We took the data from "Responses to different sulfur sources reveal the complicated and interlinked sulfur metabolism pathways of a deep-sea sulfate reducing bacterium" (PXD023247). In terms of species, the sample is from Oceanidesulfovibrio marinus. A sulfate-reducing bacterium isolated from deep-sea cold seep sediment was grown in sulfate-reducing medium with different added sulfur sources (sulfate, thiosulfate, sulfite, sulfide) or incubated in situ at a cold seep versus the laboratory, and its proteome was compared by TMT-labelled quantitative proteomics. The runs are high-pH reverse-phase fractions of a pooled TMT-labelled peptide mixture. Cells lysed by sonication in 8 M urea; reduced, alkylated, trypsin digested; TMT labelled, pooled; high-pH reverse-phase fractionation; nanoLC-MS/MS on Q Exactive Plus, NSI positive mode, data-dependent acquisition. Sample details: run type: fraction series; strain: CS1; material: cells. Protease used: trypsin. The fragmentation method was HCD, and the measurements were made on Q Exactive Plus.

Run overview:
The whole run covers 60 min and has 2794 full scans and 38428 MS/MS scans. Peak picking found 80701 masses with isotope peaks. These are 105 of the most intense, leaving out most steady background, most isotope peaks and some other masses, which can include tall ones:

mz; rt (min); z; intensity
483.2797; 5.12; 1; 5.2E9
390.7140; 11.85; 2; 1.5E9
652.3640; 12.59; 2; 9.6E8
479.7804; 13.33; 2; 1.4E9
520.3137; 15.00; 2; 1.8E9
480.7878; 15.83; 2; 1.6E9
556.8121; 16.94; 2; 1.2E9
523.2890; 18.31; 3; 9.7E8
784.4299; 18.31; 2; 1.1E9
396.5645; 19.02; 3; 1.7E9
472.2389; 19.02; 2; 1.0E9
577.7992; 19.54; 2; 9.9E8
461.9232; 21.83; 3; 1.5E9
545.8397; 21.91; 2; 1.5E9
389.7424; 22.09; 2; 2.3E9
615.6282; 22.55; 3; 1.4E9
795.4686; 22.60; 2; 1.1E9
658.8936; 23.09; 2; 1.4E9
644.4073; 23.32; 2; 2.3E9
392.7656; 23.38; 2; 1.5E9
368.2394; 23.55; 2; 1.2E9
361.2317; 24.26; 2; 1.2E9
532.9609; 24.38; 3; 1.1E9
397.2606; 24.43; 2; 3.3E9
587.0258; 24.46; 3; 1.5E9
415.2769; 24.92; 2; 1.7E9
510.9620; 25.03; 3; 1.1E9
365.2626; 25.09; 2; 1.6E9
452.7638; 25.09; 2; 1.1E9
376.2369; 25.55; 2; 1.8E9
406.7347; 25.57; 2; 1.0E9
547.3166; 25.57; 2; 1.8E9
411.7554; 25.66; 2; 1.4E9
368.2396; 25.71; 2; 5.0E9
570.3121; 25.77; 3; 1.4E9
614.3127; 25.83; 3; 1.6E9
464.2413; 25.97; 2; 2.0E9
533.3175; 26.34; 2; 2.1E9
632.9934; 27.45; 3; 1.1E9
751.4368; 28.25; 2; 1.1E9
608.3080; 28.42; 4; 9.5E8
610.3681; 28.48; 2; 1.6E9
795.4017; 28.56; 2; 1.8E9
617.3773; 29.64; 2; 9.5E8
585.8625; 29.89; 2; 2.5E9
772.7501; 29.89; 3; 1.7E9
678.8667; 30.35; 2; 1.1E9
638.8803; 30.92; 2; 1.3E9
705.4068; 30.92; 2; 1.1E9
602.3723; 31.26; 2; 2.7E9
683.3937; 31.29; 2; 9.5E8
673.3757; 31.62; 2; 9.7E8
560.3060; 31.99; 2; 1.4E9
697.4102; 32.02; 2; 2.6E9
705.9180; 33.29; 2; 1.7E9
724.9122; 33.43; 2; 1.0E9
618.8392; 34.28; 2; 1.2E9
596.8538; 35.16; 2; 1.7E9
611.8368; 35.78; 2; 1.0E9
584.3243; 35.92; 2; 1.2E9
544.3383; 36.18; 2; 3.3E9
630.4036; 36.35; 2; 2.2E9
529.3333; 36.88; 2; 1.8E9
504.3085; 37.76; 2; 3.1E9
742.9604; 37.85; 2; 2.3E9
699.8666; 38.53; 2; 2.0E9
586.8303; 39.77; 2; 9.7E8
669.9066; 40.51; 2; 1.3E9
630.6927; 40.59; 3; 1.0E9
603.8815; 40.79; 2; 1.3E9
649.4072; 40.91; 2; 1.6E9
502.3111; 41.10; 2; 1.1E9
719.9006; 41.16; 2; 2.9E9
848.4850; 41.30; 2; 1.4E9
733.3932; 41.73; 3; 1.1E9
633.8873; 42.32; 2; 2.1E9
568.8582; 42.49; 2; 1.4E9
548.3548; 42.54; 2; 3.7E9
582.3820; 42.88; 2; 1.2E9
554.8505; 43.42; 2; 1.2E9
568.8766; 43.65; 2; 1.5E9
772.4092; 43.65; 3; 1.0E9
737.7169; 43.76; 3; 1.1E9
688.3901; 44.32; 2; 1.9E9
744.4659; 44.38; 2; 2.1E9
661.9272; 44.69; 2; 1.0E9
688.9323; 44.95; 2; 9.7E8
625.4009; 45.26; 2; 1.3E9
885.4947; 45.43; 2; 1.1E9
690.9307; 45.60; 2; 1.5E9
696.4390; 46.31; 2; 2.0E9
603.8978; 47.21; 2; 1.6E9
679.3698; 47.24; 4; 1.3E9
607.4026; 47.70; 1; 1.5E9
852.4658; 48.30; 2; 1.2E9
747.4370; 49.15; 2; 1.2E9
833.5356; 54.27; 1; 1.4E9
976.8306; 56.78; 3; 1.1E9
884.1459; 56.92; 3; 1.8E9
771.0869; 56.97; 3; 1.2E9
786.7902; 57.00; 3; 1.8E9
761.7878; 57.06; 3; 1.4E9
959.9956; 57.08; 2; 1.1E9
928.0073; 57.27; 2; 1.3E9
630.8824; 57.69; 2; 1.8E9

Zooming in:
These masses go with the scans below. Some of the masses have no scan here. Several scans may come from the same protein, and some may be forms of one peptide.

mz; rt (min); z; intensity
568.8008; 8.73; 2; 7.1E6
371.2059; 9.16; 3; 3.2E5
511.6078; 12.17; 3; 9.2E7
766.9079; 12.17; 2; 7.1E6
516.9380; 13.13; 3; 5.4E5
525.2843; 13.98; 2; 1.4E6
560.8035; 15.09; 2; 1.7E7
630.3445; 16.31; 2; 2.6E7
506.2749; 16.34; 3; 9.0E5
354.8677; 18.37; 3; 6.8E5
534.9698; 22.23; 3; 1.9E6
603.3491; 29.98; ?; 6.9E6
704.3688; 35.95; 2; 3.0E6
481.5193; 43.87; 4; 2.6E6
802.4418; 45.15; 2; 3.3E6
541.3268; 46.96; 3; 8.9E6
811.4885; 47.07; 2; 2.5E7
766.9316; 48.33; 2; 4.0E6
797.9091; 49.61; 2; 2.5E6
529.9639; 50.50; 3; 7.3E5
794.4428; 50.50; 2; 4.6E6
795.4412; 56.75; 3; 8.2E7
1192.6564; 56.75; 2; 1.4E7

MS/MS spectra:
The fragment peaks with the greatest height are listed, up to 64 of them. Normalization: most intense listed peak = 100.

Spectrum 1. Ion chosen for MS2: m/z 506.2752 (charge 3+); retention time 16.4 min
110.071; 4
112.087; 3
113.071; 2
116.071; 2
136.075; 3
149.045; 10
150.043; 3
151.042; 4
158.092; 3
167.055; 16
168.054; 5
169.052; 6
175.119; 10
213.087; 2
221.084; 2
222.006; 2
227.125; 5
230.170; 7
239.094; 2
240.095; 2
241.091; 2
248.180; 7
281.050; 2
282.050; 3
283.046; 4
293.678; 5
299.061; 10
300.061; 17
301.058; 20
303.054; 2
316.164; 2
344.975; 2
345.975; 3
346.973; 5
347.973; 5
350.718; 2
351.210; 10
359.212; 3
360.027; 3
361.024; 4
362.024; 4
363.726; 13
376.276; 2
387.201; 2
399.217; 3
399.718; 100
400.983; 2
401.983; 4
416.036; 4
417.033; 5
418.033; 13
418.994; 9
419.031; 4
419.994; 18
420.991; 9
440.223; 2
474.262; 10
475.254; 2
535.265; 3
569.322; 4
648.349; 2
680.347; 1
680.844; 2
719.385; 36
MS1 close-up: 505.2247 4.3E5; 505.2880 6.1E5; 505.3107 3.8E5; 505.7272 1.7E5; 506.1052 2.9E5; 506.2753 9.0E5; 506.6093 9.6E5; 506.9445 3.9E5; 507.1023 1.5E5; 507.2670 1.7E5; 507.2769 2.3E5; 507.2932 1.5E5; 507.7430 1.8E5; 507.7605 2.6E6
Matched peaks: 175.119 [y1]; 535.265 [y5]; 648.349 [y6]; 719.385 [y7]; 359.212 [b1]; 293.678 [b3++]; 399.718 [b5++]; 158.092 [y1-NH3]; 316.164 [y3-NH3]; 387.201 [y4-NH3]; 569.322 [b3-NH3]; 440.223 [internal-ARPD]; 112.087 [R-NH3 immonium]; 230.170 [cleaved tag]
Sequences that fit:
1. [TMT6plex]-EARPDAIMATGR | very high
Protein: Malate dehydrogenase (E8L03_13895, A0ABX6NIA6)

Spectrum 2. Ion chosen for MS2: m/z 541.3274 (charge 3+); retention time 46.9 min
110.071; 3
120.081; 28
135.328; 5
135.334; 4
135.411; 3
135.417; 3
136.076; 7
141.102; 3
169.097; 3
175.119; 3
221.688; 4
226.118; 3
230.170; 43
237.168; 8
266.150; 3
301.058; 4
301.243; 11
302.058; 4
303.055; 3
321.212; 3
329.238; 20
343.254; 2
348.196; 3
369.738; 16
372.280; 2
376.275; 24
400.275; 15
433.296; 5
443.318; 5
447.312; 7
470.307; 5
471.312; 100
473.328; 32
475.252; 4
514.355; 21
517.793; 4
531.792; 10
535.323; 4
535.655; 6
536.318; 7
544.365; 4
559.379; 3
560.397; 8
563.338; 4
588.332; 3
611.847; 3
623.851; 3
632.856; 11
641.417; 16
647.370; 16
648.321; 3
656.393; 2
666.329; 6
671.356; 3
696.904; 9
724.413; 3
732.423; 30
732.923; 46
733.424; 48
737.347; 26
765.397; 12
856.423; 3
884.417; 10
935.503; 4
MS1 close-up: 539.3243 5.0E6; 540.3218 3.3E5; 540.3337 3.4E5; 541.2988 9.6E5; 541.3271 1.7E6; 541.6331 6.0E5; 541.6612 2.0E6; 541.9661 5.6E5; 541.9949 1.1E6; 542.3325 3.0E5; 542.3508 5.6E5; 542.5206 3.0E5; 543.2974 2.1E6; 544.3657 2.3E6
Matched peaks: 376.275 [y1]; 447.312 [y2]; 560.397 [y3]; 611.847 [y10++]; 647.370 [y11++]; 329.238 [b1]; 400.275 [b2]; 471.312 [b3]; 656.393 [b5]; 301.243 [a1]; 372.280 [a2]; 443.318 [a3]; 535.323 [p-H2O+++]; 535.655 [p-NH3+++]; 230.170 [cleaved tag]
Sequences that fit:
1. [TMT6plex]-VAAANALAELAK[TMT6plex] and a sodium ion in place of a proton (+21.982 Da), position not fixed by the fragments | high
Protein: Malate dehydrogenase (E8L03_13895, A0ABX6NIA6)

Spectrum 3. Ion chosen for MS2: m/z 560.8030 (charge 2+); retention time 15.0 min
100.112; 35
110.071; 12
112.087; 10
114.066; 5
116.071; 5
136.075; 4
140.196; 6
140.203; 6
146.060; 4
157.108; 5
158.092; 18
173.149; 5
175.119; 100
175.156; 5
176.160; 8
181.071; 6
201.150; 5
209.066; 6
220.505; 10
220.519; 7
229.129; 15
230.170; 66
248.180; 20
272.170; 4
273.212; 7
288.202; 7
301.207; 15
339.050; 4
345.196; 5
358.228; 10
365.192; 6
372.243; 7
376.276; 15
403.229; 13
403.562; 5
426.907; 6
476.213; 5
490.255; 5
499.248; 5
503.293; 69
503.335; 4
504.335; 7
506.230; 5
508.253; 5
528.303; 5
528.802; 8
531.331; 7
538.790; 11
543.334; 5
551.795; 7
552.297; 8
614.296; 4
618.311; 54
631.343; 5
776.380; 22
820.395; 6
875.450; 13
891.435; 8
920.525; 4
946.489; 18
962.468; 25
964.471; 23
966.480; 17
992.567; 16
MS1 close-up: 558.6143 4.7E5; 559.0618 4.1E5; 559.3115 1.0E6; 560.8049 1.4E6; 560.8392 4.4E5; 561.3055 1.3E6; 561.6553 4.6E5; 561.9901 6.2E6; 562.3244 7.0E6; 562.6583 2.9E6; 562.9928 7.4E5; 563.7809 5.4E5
Matched peaks: 175.119 [y1]; 820.395 [y8]; 301.207 [b1]; 372.243 [b2]; 618.311 [b4]; 776.380 [b6]; 875.450 [b7]; 946.489 [b8]; 157.108 [y1-H2O]; 158.092 [y1-NH3]; 229.129 [y2-NH3]; 273.212 [a1]; 551.795 [p-H2O++]; 112.087 [R-NH3 immonium]; 230.170 [cleaved tag]; 552.297 [p-H2O++ 13C]
Sequences that fit:
1. [TMT6plex]-AAMDTGVAR | very high
Protein: Malate dehydrogenase (E8L03_13895, A0ABX6NIA6)

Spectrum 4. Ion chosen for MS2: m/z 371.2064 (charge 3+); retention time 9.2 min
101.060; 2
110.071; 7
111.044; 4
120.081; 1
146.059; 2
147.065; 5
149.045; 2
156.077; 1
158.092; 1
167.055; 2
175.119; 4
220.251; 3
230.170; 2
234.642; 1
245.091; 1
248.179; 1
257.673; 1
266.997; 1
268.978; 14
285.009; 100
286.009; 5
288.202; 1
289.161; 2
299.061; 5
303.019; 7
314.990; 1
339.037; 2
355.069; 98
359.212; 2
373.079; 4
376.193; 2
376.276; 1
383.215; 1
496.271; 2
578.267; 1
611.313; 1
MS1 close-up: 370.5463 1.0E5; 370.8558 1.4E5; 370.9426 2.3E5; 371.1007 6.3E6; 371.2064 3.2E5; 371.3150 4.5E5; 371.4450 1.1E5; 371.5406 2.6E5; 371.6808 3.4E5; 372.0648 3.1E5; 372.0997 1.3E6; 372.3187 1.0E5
Matched peaks: nothing assigned
Sequences that fit: no peptide assigned

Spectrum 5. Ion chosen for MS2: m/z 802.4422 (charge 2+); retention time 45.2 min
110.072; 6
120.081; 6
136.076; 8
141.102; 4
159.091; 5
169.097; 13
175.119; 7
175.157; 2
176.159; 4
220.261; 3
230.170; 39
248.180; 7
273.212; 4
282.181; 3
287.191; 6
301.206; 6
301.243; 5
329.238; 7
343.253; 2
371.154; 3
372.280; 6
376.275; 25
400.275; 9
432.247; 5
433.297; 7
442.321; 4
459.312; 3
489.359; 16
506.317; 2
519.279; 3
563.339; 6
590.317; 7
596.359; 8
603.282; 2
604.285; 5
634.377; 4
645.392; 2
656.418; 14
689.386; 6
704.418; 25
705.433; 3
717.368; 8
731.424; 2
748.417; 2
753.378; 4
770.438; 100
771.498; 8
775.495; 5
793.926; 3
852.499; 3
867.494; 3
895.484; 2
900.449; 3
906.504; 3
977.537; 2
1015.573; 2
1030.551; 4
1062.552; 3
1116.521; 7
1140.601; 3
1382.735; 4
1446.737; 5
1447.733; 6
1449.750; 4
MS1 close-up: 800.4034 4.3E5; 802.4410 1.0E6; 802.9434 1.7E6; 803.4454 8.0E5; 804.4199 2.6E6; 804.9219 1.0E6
Matched peaks: 376.275 [y1]; 287.191 [b1]; 400.275 [b2]; 563.339 [b3]; 634.377 [b4]; 748.417 [b6]; 895.484 [b7]; 459.312 [y2-CH4SO]; 645.392 [y3-CH4SO]; 906.504 [y6-CH4SO]; 977.537 [y7-CH4SO]; 1140.601 [y8-CH4SO]; 372.280 [a2]; 867.494 [a7]; 770.438 [p-CH4SO++]; 793.926 [p-NH3++]; 120.081 [F immonium]; 136.076 [Y immonium]; 159.091 [W immonium]; 230.170 [cleaved tag]
Sequences that fit:
1. [TMT6plex]-GLYAGGFWM[Oxidation]K[TMT6plex] | very high
Protein: Linear amide C-N hydrolase (E8L03_12800, A0ABX6NGQ9)

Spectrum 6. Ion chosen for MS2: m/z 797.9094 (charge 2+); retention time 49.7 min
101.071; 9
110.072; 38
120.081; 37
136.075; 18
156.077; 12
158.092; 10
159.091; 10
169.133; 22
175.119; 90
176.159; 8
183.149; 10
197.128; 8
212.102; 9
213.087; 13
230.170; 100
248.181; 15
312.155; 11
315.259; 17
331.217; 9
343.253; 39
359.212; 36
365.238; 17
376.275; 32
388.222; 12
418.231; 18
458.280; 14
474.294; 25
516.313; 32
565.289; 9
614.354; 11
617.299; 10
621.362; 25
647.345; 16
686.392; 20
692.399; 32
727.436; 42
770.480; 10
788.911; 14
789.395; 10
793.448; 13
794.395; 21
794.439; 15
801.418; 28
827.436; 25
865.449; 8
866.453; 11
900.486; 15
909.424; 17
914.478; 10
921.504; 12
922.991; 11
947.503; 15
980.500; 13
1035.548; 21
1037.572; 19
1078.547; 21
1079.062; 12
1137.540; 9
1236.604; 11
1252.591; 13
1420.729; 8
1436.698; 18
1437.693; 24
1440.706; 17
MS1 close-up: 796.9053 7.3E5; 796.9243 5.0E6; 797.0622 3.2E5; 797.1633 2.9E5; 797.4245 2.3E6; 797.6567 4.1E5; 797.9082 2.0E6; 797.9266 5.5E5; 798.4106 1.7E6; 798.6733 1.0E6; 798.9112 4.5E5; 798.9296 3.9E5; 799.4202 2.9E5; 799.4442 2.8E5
Matched peaks: 175.119 [y1]; 794.395 [y7]; 909.424 [y8]; 1137.540 [y10]; 1236.604 [y11]; 359.212 [b1]; 458.280 [b2]; 686.392 [b4]; 801.418 [b5]; 900.486 [b6]; 158.092 [y1-NH3]; 331.217 [a1]; 789.395 [p-NH3++]; 120.081 [F immonium]; 230.170 [cleaved tag]
Sequences that fit:
1. [TMT6plex]-EVLDDVFNMAGR | very high
Protein: histidine kinase (E8L03_12605, A0ABX6NJ61)

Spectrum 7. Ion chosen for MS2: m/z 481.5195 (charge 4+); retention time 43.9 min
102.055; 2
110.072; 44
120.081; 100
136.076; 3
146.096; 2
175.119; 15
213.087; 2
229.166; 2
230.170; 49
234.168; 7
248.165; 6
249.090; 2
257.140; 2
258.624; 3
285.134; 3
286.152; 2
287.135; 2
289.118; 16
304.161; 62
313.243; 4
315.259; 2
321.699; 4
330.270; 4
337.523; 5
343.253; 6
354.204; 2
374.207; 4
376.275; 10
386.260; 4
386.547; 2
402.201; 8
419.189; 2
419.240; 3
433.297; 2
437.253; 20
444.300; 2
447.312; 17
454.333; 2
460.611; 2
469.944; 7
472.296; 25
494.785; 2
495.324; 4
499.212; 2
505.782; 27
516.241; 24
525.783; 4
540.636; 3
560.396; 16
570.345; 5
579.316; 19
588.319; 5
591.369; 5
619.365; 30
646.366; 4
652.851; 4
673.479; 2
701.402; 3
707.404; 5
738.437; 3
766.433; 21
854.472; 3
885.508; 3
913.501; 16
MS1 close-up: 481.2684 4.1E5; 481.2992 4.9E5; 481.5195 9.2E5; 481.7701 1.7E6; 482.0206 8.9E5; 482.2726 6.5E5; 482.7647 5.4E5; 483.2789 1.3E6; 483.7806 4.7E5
Matched peaks: 175.119 [y1]; 304.161 [y2]; 419.189 [y3]; 516.241 [y4]; 258.624 [y4++]; 437.253 [y5++]; 505.782 [y6++]; 337.523 [y6+++]; 579.316 [y7++]; 386.547 [y7+++]; 652.851 [y8++]; 343.253 [b1]; 472.296 [b2]; 619.365 [b3]; 766.433 [b4]; 913.501 [b5]; 525.783 [b6++]; 469.944 [b7+++]; 540.636 [b9+++]; 286.152 [y2-H2O]; 287.135 [y2-NH3]; 499.212 [y4-NH3]; 315.259 [a1]; 444.300 [a2]; 591.369 [a3]; 738.437 [a4]; 885.508 [a5]; 213.087 [internal-PD]; 257.140 [internal-FH-CO]; 285.134 [internal-FH]; 495.324 [internal-HK[TMT6plex]]; 570.345 [internal-K[TMT6plex]PD]; 707.404 [internal-HK[TMT6plex]PD]; 102.055 [E immonium]; 110.072 [H immonium]; 120.081 [F immonium]; 230.170 [cleaved tag]
Sequences that fit:
1. [TMT6plex]-LEFFFHK[TMT6plex]PDER | very high
Protein: Flagellar motor protein MotB (DQK91_02090, A0A6P1ZLT1)

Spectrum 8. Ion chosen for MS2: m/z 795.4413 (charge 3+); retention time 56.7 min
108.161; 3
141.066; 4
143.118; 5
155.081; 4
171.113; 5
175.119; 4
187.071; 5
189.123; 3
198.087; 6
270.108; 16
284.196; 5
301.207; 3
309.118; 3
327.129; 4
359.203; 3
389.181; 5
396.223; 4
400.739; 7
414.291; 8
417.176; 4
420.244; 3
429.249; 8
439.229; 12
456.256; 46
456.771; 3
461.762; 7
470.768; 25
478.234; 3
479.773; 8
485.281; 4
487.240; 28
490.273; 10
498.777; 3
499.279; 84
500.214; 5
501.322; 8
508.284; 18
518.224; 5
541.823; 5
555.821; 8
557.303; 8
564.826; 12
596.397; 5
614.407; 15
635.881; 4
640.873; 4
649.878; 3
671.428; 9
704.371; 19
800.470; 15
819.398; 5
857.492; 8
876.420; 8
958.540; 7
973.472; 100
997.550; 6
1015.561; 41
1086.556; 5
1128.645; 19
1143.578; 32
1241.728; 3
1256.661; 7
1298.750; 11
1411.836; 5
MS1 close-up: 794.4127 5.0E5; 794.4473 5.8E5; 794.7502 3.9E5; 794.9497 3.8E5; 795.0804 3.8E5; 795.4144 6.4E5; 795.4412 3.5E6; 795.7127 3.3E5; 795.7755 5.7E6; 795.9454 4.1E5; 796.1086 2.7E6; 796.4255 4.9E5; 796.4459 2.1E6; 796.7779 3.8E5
Matched peaks: 175.119 [y1]; 359.203 [y3]; 456.256 [y4]; 557.303 [y5]; 704.371 [y6]; 819.398 [y7]; 876.420 [y8]; 973.472 [y9]; 487.240 [y9++]; 1086.556 [y10]; 1143.578 [y11]; 1256.661 [y12]; 301.207 [b1]; 414.291 [b2]; 501.322 [b3]; 614.407 [b4]; 671.428 [b5]; 800.470 [b6]; 857.492 [b7]; 958.540 [b8]; 1015.561 [b9]; 1128.645 [b10]; 1241.728 [b11]; 1298.750 [b12]; 1411.836 [b13]; 439.229 [y4-NH3]; 478.234 [y9-H2O++]; 596.397 [b4-H2O]; 997.550 [b9-H2O]; 143.118 [internal-LG-CO]; 155.081 [internal-PG]; 171.113 [internal-LG]; 187.071 [internal-GE]; 270.108 [internal-PGD]; 284.196 [internal-GLL]; 417.176 [internal-PGDF]; 518.224 [internal-PGDFT]
Sequences that fit:
1. [TMT6plex]-ALSLGEGTGLLGLPGDFTPPSR | very high
Protein: Linear amide C-N hydrolase (E8L03_12800, A0ABX6NGQ9)

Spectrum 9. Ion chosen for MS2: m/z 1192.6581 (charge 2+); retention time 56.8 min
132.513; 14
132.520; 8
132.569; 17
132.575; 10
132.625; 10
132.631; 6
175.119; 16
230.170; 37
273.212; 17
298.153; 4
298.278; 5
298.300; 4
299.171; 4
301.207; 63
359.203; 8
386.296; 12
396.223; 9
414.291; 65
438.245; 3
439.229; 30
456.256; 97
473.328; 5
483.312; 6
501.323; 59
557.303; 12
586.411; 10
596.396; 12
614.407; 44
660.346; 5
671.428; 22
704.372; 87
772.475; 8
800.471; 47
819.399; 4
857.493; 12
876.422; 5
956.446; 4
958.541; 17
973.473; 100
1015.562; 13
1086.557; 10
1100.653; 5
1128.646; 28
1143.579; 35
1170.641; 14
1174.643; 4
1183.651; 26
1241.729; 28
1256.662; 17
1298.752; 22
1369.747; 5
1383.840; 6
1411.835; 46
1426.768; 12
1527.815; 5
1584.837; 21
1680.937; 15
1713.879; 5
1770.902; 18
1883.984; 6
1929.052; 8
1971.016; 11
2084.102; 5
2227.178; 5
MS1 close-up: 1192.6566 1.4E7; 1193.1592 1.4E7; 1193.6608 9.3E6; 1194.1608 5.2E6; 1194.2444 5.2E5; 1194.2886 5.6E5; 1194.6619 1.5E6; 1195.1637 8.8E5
Same neutral mass as scan 8, in a different charge state and at about the same time. Recurring here: that scan's y5, y6, y7, y8, y9, y10, y11 and y12.
Matched peaks: 175.119 [y1]; 359.203 [y3]; 456.256 [y4]; 557.303 [y5]; 704.372 [y6]; 819.399 [y7]; 876.422 [y8]; 973.473 [y9]; 1086.557 [y10]; 1143.579 [y11]; 1256.662 [y12]; 1369.747 [y13]; 1426.768 [y14]; 1527.815 [y15]; 1584.837 [y16]; 1713.879 [y17]; 1770.902 [y18]; 1883.984 [y19]; 1971.016 [y20]; 2084.102 [y21]; 301.207 [b1]; 414.291 [b2]; 501.323 [b3]; 614.407 [b4]; 671.428 [b5]; 800.471 [b6]; 857.493 [b7]; 958.541 [b8]; 1015.562 [b9]; 1128.646 [b10]; 1241.729 [b11]; 1298.752 [b12]; 1411.835 [b13]; 1680.937 [b16]; 1929.052 [b18]; 438.245 [y4-H2O]; 439.229 [y4-NH3]; 956.446 [y9-NH3]; 483.312 [b3-H2O]; 596.396 [b4-H2O]; 273.212 [a1]; 386.296 [a2]; 473.328 [a3]; 586.411 [a4]; 772.475 [a6]; 1100.653 [a10]; 1383.840 [a13]; 1183.651 [p-H2O++]; 230.170 [cleaved tag]
Sequences that fit:
1. [TMT6plex]-ALSLGEGTGLLGLPGDFTPPSR | very high
Protein: Linear amide C-N hydrolase (E8L03_12800, A0ABX6NGQ9)

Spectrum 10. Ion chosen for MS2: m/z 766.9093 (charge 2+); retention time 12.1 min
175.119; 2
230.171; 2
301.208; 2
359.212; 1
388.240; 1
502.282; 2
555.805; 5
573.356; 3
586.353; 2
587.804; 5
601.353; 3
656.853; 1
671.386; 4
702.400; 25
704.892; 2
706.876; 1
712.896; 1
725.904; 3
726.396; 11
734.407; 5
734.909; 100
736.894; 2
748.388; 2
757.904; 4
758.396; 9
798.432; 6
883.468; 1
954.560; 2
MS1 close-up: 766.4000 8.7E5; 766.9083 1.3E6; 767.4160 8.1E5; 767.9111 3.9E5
Matched peaks: 175.119 [y1]; 587.804 [y11++]; 359.212 [b1]; 586.353 [b3]; 798.432 [b5]; 671.386 [y7-CH4SO]; 883.468 [y9-CH4SO]; 555.805 [y11-CH4SO++]; 734.909 [p-CH4SO++]; 757.904 [p-H2O++]; 758.396 [p-NH3++]; 230.171 [cleaved tag]
Sequences that fit:
1. [TMT6plex]-EARPDAIM[Oxidation]ATGR | high
Protein: Malate dehydrogenase (E8L03_13895, A0ABX6NIA6)

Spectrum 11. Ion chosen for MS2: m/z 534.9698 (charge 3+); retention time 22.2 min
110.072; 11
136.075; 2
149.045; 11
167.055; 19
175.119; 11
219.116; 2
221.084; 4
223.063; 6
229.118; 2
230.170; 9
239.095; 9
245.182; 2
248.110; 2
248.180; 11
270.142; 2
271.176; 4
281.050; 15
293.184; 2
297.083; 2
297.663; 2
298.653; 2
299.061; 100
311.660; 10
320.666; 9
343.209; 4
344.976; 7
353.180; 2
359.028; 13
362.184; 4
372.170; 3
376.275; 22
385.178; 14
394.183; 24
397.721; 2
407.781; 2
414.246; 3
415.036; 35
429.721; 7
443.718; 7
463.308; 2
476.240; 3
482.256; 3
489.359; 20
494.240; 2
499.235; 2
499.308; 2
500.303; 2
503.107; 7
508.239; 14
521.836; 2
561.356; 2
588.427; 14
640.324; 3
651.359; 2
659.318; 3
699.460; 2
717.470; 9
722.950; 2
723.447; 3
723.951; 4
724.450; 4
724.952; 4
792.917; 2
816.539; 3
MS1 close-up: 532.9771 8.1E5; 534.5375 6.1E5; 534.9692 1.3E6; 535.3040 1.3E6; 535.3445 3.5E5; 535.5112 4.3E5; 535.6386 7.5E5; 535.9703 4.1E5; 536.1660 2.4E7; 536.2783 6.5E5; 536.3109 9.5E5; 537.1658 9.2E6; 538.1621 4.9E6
Matched peaks: 376.275 [y1]; 489.359 [y2]; 245.182 [y2++]; 588.427 [y3]; 717.470 [y4]; 816.539 [y5]; 482.256 [b2]; 270.142 [b3++]; 640.324 [b4]; 320.666 [b4++]; 394.183 [b5++]; 443.718 [b6++]; 508.239 [b7++]; 699.460 [y4-H2O]; 311.660 [b4-H2O++]; 385.178 [b5-H2O++]; 499.235 [b7-H2O++]; 110.072 [H immonium]; 230.170 [cleaved tag]
Sequences that fit:
1. [TMT6plex]-DHGTM[Oxidation]VEVIK[TMT6plex] | very high
Protein: Malate dehydrogenase (E8L03_13895, A0ABX6NIA6)

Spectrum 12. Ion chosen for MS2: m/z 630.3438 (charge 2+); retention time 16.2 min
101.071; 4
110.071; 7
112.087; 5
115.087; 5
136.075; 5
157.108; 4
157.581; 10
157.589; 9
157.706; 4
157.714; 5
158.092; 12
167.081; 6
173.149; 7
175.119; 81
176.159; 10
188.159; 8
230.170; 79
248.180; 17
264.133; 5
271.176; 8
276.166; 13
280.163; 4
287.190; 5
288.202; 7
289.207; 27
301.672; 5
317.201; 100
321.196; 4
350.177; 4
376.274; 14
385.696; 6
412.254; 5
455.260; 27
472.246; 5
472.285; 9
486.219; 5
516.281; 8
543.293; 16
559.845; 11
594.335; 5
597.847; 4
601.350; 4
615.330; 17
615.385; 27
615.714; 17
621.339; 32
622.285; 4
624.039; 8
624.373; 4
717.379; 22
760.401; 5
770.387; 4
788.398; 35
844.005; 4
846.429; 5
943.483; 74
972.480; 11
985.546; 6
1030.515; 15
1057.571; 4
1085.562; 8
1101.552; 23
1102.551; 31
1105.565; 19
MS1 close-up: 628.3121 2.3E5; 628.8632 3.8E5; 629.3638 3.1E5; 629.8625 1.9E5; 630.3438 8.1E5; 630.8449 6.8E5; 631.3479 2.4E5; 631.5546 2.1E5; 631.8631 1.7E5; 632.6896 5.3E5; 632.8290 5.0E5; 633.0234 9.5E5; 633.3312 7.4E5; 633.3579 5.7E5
Matched peaks: 175.119 [y1]; 288.202 [y2]; 472.285 [y4]; 717.379 [y7]; 846.429 [y8]; 943.483 [y9]; 472.246 [y9++]; 317.201 [b1]; 543.293 [b3]; 788.398 [b6]; 972.480 [b8]; 1085.562 [b9]; 157.108 [y1-H2O]; 158.092 [y1-NH3]; 271.176 [y2-NH3]; 455.260 [y4-NH3]; 770.387 [b6-H2O]; 289.207 [a1]; 760.401 [a6]; 1057.571 [a9]; 621.339 [p-H2O++]; 112.087 [R-NH3 immonium]; 230.170 [cleaved tag]
Sequences that fit:
1. [TMT6plex]-SPESSAPSLR | very high
Protein: histidine kinase (E8L03_12605, A0ABX6NJ61)

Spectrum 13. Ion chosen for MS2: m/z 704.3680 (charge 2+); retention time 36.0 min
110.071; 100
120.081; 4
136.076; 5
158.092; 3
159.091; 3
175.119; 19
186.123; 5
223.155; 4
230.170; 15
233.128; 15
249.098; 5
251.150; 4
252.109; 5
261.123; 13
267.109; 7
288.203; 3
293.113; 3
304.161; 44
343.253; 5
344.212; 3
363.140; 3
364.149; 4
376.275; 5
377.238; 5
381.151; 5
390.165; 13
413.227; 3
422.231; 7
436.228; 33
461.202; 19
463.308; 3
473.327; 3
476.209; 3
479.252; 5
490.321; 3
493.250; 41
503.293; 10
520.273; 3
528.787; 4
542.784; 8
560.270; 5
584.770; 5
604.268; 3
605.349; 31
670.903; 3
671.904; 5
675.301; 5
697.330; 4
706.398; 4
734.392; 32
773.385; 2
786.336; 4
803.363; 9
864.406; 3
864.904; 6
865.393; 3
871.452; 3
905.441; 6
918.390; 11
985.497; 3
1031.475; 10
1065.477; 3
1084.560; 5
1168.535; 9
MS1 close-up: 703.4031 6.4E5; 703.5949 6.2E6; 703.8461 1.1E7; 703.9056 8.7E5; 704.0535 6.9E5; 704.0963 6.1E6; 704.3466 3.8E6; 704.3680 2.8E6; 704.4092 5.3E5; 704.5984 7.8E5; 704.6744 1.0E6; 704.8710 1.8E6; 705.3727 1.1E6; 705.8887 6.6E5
Matched peaks: 175.119 [y1]; 503.293 [y5]; 1065.477 [y10]; 343.253 [b1]; 905.441 [b6]; 158.092 [y1-NH3]; 773.385 [b5-NH3]; 230.170 [cleaved tag]
Sequences that fit:
1. [TMT6plex]-LMQMGDISAGR | very low
Protein: Flagellar motor protein MotB (DQK91_02090, A0A6P1ZLT1), if the peptide is right
Likely interfering peptide: [TMT6plex]-FLDEHNVPYEAVHLDQAQGDER/4 at m/z 703.60, with 304.161 [y2]; 476.209 [y4]; 490.321 [b2]; 604.268 [y5]; 605.349 [b3]; 675.301 [y6]; 734.392 [b4]; 803.363 [y7]; 871.452 [b5]; 918.390 [y8]; 985.497 [b6]; 1031.475 [y9]; 1084.560 [b7]; 1168.535 [y10]

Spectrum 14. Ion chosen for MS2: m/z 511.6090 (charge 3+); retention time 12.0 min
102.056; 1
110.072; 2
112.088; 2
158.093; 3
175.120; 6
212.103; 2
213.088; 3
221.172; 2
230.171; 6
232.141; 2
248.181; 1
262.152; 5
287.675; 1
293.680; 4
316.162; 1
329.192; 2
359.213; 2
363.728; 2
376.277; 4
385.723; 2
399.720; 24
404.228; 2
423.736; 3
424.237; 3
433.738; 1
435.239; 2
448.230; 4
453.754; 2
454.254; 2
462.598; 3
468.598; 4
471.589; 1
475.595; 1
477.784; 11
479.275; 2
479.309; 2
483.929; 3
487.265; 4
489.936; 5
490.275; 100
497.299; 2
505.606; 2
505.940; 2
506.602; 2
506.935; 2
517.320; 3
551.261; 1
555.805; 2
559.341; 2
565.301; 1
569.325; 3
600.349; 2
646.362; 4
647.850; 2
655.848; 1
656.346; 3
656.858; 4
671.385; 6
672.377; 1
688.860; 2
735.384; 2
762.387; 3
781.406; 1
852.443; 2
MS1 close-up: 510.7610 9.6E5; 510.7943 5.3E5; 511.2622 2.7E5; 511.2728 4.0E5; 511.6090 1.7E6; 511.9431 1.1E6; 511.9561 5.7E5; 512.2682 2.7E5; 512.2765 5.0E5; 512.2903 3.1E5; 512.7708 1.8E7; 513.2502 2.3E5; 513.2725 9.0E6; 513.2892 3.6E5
Compared with scan 1, the neutral mass is about 16.00 Da heavier. Recurring here: that scan's b1, b3++, b5++ and y1. Shifted by that mass: that scan's y5 to 551.261, y7 to 735.384.
Matched peaks: 175.120 [y1]; 232.141 [y2]; 404.228 [y4]; 551.261 [y5]; 735.384 [y7]; 359.213 [b1]; 293.680 [b3++]; 399.720 [b5++]; 435.239 [b6++]; 565.301 [b8++]; 158.093 [y1-NH3]; 316.162 [y3-NH3]; 487.265 [y5-CH4SO]; 600.349 [y6-CH4SO]; 671.385 [y7-CH4SO]; 569.325 [b3-NH3]; 781.406 [b5-NH3]; 852.443 [b6-NH3]; 490.275 [p-CH4SO+++]; 505.606 [p-H2O+++]; 102.056 [E immonium]; 112.088 [R-NH3 immonium]; 230.171 [cleaved tag]; 505.940 [p-H2O+++ 13C]
Sequences that fit:
1. [TMT6plex]-EARPDAIM[Oxidation]ATGR | very high
Protein: Malate dehydrogenase (E8L03_13895, A0ABX6NIA6)

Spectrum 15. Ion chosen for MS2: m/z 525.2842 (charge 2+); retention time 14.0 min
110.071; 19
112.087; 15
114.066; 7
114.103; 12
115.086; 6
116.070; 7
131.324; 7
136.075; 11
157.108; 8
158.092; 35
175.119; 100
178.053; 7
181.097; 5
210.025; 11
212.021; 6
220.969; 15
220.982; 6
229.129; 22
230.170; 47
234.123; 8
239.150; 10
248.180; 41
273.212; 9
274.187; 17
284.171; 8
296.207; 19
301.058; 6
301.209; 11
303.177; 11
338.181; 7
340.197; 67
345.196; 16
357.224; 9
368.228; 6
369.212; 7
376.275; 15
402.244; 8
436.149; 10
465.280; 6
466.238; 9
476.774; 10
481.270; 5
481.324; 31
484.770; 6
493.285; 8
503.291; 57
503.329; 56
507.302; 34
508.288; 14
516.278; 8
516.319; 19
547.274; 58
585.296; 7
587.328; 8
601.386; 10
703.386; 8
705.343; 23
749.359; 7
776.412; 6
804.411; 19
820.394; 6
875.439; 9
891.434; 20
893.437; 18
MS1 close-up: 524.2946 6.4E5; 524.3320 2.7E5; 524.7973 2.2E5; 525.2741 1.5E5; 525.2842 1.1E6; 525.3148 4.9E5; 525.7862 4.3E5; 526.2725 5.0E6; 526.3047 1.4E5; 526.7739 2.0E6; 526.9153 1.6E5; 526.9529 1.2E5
Compared with scan 3, this peptide measures about 71.04 Da lighter. The peaks in common include scan 3's b1 and y1. Shifted by that mass: that scan's b4 to 547.274 (b3 here), b6 to 705.343 (b5 here), b7 to 804.411 (b6 here), y8 to 749.359 (y7 here).
Matched peaks: 175.119 [y1]; 402.244 [y4]; 503.291 [y5]; 749.359 [y7]; 301.209 [b1]; 547.274 [b3]; 705.343 [b5]; 804.411 [b6]; 157.108 [y1-H2O]; 158.092 [y1-NH3]; 229.129 [y2-NH3]; 273.212 [a1]; 776.412 [a6]; 516.278 [p-H2O++]; 112.087 [R-NH3 immonium]; 230.170 [cleaved tag]
Sequences that fit:
1. [TMT6plex]-AMDTGVAR | very high
Protein: Malate dehydrogenase (E8L03_13895, A0ABX6NIA6)

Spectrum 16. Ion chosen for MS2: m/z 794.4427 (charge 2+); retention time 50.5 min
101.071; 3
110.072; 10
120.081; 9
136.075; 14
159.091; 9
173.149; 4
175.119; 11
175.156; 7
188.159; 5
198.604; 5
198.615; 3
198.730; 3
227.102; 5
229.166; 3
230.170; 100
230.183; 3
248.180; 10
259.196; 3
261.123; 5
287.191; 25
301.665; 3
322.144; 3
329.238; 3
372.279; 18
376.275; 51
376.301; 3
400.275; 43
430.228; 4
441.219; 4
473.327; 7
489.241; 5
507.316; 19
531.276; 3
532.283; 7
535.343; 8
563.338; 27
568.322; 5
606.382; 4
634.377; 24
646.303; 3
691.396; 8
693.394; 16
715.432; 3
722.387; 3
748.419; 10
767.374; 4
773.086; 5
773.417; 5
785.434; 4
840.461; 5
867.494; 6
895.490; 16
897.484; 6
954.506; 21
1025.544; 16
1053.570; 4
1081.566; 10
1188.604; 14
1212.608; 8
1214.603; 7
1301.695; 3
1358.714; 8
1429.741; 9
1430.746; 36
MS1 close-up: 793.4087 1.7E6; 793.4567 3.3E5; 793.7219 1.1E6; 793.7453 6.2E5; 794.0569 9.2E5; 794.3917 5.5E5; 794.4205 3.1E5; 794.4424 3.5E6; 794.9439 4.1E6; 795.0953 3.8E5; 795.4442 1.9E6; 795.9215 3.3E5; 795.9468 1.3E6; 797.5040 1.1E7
Against scan 5, this peptide measures about 16.00 Da lighter. Shared peaks include that scan's b1, b2, b3, b4, b6, b7 and y1.
Matched peaks: 376.275 [y1]; 507.316 [y2]; 693.394 [y3]; 840.461 [y4]; 897.484 [y5]; 954.506 [y6]; 1025.544 [y7]; 1188.604 [y8]; 1301.695 [y9]; 287.191 [b1]; 400.275 [b2]; 563.338 [b3]; 634.377 [b4]; 691.396 [b5]; 748.419 [b6]; 895.490 [b7]; 1081.566 [b8]; 1212.608 [b9]; 259.196 [a1]; 372.279 [a2]; 535.343 [a3]; 606.382 [a4]; 867.494 [a7]; 1053.570 [a8]; 785.434 [p-H2O++]; 120.081 [F immonium]; 136.075 [Y immonium]; 159.091 [W immonium]; 230.170 [cleaved tag]
Sequences that fit:
1. [TMT6plex]-GLYAGGFWMK[TMT6plex] | very high
Protein: Linear amide C-N hydrolase (E8L03_12800, A0ABX6NGQ9)

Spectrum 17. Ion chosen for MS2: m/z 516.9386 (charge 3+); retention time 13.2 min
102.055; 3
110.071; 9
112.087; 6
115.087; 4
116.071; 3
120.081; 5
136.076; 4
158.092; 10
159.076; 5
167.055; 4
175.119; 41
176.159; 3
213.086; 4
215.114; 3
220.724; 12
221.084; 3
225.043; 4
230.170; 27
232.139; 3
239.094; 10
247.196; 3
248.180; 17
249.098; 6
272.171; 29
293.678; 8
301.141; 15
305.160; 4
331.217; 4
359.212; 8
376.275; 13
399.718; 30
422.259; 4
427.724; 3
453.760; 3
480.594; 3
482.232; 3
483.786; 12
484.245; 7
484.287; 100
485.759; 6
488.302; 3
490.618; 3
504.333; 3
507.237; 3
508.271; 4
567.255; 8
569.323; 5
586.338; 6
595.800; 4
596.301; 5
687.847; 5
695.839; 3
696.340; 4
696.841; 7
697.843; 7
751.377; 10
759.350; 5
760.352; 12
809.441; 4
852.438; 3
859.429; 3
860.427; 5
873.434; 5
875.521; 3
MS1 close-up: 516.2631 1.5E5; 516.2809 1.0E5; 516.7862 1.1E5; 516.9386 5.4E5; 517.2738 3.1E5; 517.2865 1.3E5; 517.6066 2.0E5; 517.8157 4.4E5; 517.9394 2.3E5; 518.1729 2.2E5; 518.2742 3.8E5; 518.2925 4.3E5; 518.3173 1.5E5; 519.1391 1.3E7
Relative to scan 1, this peptide measures about 31.99 Da heavier. Shared peaks include scan 1's b1, b3++, b5++ and y1. Shifted by that mass: scan 1's y5 to 567.255, y7 to 751.377.
Matched peaks: 175.119 [y1]; 232.139 [y2]; 567.255 [y5]; 751.377 [y7]; 482.232 [y9++]; 595.800 [y11++]; 359.212 [b1]; 293.678 [b3++]; 399.718 [b5++]; 687.847 [b11++]; 158.092 [y1-NH3]; 215.114 [y2-NH3]; 569.323 [b3-NH3]; 852.438 [b6-NH3]; 331.217 [a1]; 102.055 [E immonium]; 112.087 [R-NH3 immonium]; 230.170 [cleaved tag]; 596.301 [y11++ 13C]
Sequences that fit:
1. [TMT6plex]-EARPDAIM[Dioxidation]ATGR | high
Protein: Malate dehydrogenase (E8L03_13895, A0ABX6NIA6)

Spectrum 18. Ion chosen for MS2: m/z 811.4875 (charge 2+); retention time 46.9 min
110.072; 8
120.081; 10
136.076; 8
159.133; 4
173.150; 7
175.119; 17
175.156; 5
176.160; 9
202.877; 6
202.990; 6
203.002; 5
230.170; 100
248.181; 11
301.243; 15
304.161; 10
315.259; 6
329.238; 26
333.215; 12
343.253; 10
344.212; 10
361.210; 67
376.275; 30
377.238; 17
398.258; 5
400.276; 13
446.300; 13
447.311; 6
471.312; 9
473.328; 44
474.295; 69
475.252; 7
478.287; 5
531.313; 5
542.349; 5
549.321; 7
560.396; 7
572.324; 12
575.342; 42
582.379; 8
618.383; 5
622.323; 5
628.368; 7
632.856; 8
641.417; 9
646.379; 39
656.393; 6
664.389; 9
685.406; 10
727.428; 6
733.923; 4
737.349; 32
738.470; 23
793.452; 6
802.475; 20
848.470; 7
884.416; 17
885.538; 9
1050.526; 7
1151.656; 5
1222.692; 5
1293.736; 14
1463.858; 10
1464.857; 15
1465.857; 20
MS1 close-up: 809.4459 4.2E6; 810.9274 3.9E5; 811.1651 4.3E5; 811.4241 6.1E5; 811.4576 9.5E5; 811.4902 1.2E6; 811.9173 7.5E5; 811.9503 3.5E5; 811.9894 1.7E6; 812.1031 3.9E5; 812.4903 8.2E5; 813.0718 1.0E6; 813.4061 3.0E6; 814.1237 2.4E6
Same neutral mass as scan 2, in a different charge state and at about the same time. Shared peaks include scan 2's b1, b2, b3, b5, y1, y2 and y3.
Matched peaks: 376.275 [y1]; 447.311 [y2]; 560.396 [y3]; 1151.656 [y9]; 1222.692 [y10]; 1293.736 [y11]; 329.238 [b1]; 400.276 [b2]; 471.312 [b3]; 542.349 [b4]; 656.393 [b5]; 727.428 [b6]; 301.243 [a1]; 802.475 [p-H2O++]; 230.170 [cleaved tag]
Sequences that fit:
1. [TMT6plex]-VAAANALAELAK[TMT6plex] with a sodium ion in place of a proton (+21.982 Da); the site is not settled | high
Protein: Malate dehydrogenase (E8L03_13895, A0ABX6NIA6)

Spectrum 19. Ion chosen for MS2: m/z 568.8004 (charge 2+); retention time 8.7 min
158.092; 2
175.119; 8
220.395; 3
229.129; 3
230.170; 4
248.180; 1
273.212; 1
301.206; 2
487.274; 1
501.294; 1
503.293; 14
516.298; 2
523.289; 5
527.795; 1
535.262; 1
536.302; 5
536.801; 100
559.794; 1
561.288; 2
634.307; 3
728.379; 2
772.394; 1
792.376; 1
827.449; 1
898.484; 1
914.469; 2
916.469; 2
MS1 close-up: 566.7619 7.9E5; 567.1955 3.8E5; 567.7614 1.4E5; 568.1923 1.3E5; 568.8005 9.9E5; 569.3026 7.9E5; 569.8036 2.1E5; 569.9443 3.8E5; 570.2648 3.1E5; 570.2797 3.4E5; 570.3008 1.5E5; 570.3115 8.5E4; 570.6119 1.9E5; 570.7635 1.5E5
Against scan 3, the neutral mass is about 15.99 Da heavier. Recurring here: that scan's b1 and y1. Moved by the same mass: scan 3's b4 to 634.307, b6 to 792.376.
Matched peaks: 175.119 [y1]; 503.293 [y5]; 301.206 [b1]; 634.307 [b4]; 792.376 [b6]; 158.092 [y1-NH3]; 229.129 [y2-NH3]; 772.394 [y8-CH4SO]; 728.379 [b6-CH4SO]; 827.449 [b7-CH4SO]; 898.484 [b8-CH4SO]; 273.212 [a1]; 536.801 [p-CH4SO++]; 559.794 [p-H2O++]; 230.170 [cleaved tag]
Sequences that fit:
1. [TMT6plex]-AAM[Oxidation]DTGVAR | very high
Protein: Malate dehydrogenase (E8L03_13895, A0ABX6NIA6)

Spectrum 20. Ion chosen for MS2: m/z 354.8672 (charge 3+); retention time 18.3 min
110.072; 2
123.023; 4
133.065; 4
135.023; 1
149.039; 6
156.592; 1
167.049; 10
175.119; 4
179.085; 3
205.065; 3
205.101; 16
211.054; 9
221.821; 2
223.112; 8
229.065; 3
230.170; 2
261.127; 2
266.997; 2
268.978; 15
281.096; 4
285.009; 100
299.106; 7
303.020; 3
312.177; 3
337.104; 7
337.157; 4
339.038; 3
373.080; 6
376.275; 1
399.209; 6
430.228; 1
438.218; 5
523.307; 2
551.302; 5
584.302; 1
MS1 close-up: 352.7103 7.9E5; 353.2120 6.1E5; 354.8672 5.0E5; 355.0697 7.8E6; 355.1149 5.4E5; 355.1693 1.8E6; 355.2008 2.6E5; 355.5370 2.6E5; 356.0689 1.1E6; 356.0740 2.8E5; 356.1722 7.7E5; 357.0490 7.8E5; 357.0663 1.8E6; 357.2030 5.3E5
Matched peaks: nothing assigned
Sequences that fit: unassigned

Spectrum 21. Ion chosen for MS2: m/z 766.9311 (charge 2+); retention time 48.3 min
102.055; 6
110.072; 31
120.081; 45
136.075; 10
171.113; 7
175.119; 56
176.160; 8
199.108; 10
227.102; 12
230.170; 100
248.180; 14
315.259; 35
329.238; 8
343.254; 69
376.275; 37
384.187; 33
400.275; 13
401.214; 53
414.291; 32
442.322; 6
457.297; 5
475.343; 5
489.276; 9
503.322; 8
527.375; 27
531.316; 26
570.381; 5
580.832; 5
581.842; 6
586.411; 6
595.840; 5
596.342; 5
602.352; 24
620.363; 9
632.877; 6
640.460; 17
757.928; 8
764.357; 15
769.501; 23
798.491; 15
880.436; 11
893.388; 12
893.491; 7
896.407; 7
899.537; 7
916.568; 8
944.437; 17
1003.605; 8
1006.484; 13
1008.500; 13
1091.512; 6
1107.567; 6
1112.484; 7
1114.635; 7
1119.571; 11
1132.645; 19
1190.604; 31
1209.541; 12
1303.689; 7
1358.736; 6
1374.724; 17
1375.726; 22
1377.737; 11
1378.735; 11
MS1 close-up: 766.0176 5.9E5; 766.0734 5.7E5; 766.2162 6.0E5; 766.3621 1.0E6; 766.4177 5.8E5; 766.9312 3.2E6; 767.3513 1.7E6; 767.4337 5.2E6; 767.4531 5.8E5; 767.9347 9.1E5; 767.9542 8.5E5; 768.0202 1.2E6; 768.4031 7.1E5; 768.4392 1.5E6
Matched peaks: 175.119 [y1]; 401.214 [y3]; 764.357 [y6]; 1006.484 [y8]; 1119.571 [y9]; 1190.604 [y10]; 343.254 [b1]; 414.291 [b2]; 527.375 [b3]; 640.460 [b4]; 769.501 [b5]; 916.568 [b6]; 1003.605 [b7]; 1132.645 [b8]; 1358.736 [b10]; 384.187 [y3-NH3]; 1114.635 [b8-H2O]; 315.259 [a1]; 757.928 [p-H2O++]; 199.108 [internal-EP-CO]; 227.102 [internal-EP]; 102.055 [E immonium]; 120.081 [F immonium]; 230.170 [cleaved tag]
Sequences that fit:
1. [TMT6plex]-IALIEFSEPER | very high
Protein: Signal peptidase I (lepB, A0A6P1ZBX4)

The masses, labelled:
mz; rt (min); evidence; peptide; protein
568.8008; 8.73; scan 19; [TMT6plex]-AAM[Oxidation]DTGVAR; Malate dehydrogenase (A0ABX6NIA6)
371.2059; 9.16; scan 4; not assigned; -
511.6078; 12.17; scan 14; [TMT6plex]-EARPDAIM[Oxidation]ATGR; Malate dehydrogenase (A0ABX6NIA6)
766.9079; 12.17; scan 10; [TMT6plex]-EARPDAIM[Oxidation]ATGR; Malate dehydrogenase (A0ABX6NIA6)
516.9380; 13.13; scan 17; [TMT6plex]-EARPDAIM[Dioxidation]ATGR; Malate dehydrogenase (A0ABX6NIA6)
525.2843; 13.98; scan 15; [TMT6plex]-AMDTGVAR; Malate dehydrogenase (A0ABX6NIA6)
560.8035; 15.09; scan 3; [TMT6plex]-AAMDTGVAR; Malate dehydrogenase (A0ABX6NIA6)
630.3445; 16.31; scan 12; [TMT6plex]-SPESSAPSLR; histidine kinase (A0ABX6NJ61)
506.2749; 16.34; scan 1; [TMT6plex]-EARPDAIMATGR; Malate dehydrogenase (A0ABX6NIA6)
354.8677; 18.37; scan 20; not assigned; -
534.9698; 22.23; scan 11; [TMT6plex]-DHGTM[Oxidation]VEVIK[TMT6plex]; Malate dehydrogenase (A0ABX6NIA6)
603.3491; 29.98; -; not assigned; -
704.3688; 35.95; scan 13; [TMT6plex]-LMQMGDISAGR (only a guess); Flagellar motor protein MotB (A0A6P1ZLT1), if the peptide is right
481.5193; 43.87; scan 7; [TMT6plex]-LEFFFHK[TMT6plex]PDER; Flagellar motor protein MotB (A0A6P1ZLT1)
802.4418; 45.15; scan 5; [TMT6plex]-GLYAGGFWM[Oxidation]K[TMT6plex]; Linear amide C-N hydrolase (A0ABX6NGQ9)
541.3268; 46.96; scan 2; [TMT6plex]-VAAANALAELAK[TMT6plex] and a sodium ion in place of a proton (+21.982 Da), position not fixed by the fragments; Malate dehydrogenase (A0ABX6NIA6)
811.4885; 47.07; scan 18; [TMT6plex]-VAAANALAELAK[TMT6plex] plus a sodium ion in place of a proton (+21.982 Da), site not determined; Malate dehydrogenase (A0ABX6NIA6)
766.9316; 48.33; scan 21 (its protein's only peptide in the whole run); [TMT6plex]-IALIEFSEPER; lepB (rests on one peptide)
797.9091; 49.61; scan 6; [TMT6plex]-EVLDDVFNMAGR; histidine kinase (A0ABX6NJ61)
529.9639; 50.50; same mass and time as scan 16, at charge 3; [TMT6plex]-GLYAGGFWMK[TMT6plex]; Linear amide C-N hydrolase (A0ABX6NGQ9)
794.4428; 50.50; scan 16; [TMT6plex]-GLYAGGFWMK[TMT6plex]; Linear amide C-N hydrolase (A0ABX6NGQ9)
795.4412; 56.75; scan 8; [TMT6plex]-ALSLGEGTGLLGLPGDFTPPSR; Linear amide C-N hydrolase (A0ABX6NGQ9)
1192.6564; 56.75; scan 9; [TMT6plex]-ALSLGEGTGLLGLPGDFTPPSR; Linear amide C-N hydrolase (A0ABX6NGQ9)

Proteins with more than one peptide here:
- Scans 1, 2, 3, 10, 11, 14, 15, 17, 18 and 19: 5 peptides of Malate dehydrogenase (E8L03_13895, A0ABX6NIA6). These scans cover residues 244-253, 298-309, 343-354 and 397-405 of its 440 residues.
- Scans 5, 8, 9 and 16: 2 peptides of Linear amide C-N hydrolase (E8L03_12800, A0ABX6NGQ9). These scans cover residues 114-123 and 248-269 of its 379 residues.
- Scans 6 and 12: 2 peptides of histidine kinase (E8L03_12605, A0ABX6NJ61). These scans cover residues 81-92 and 165-174 of its 1125 residues.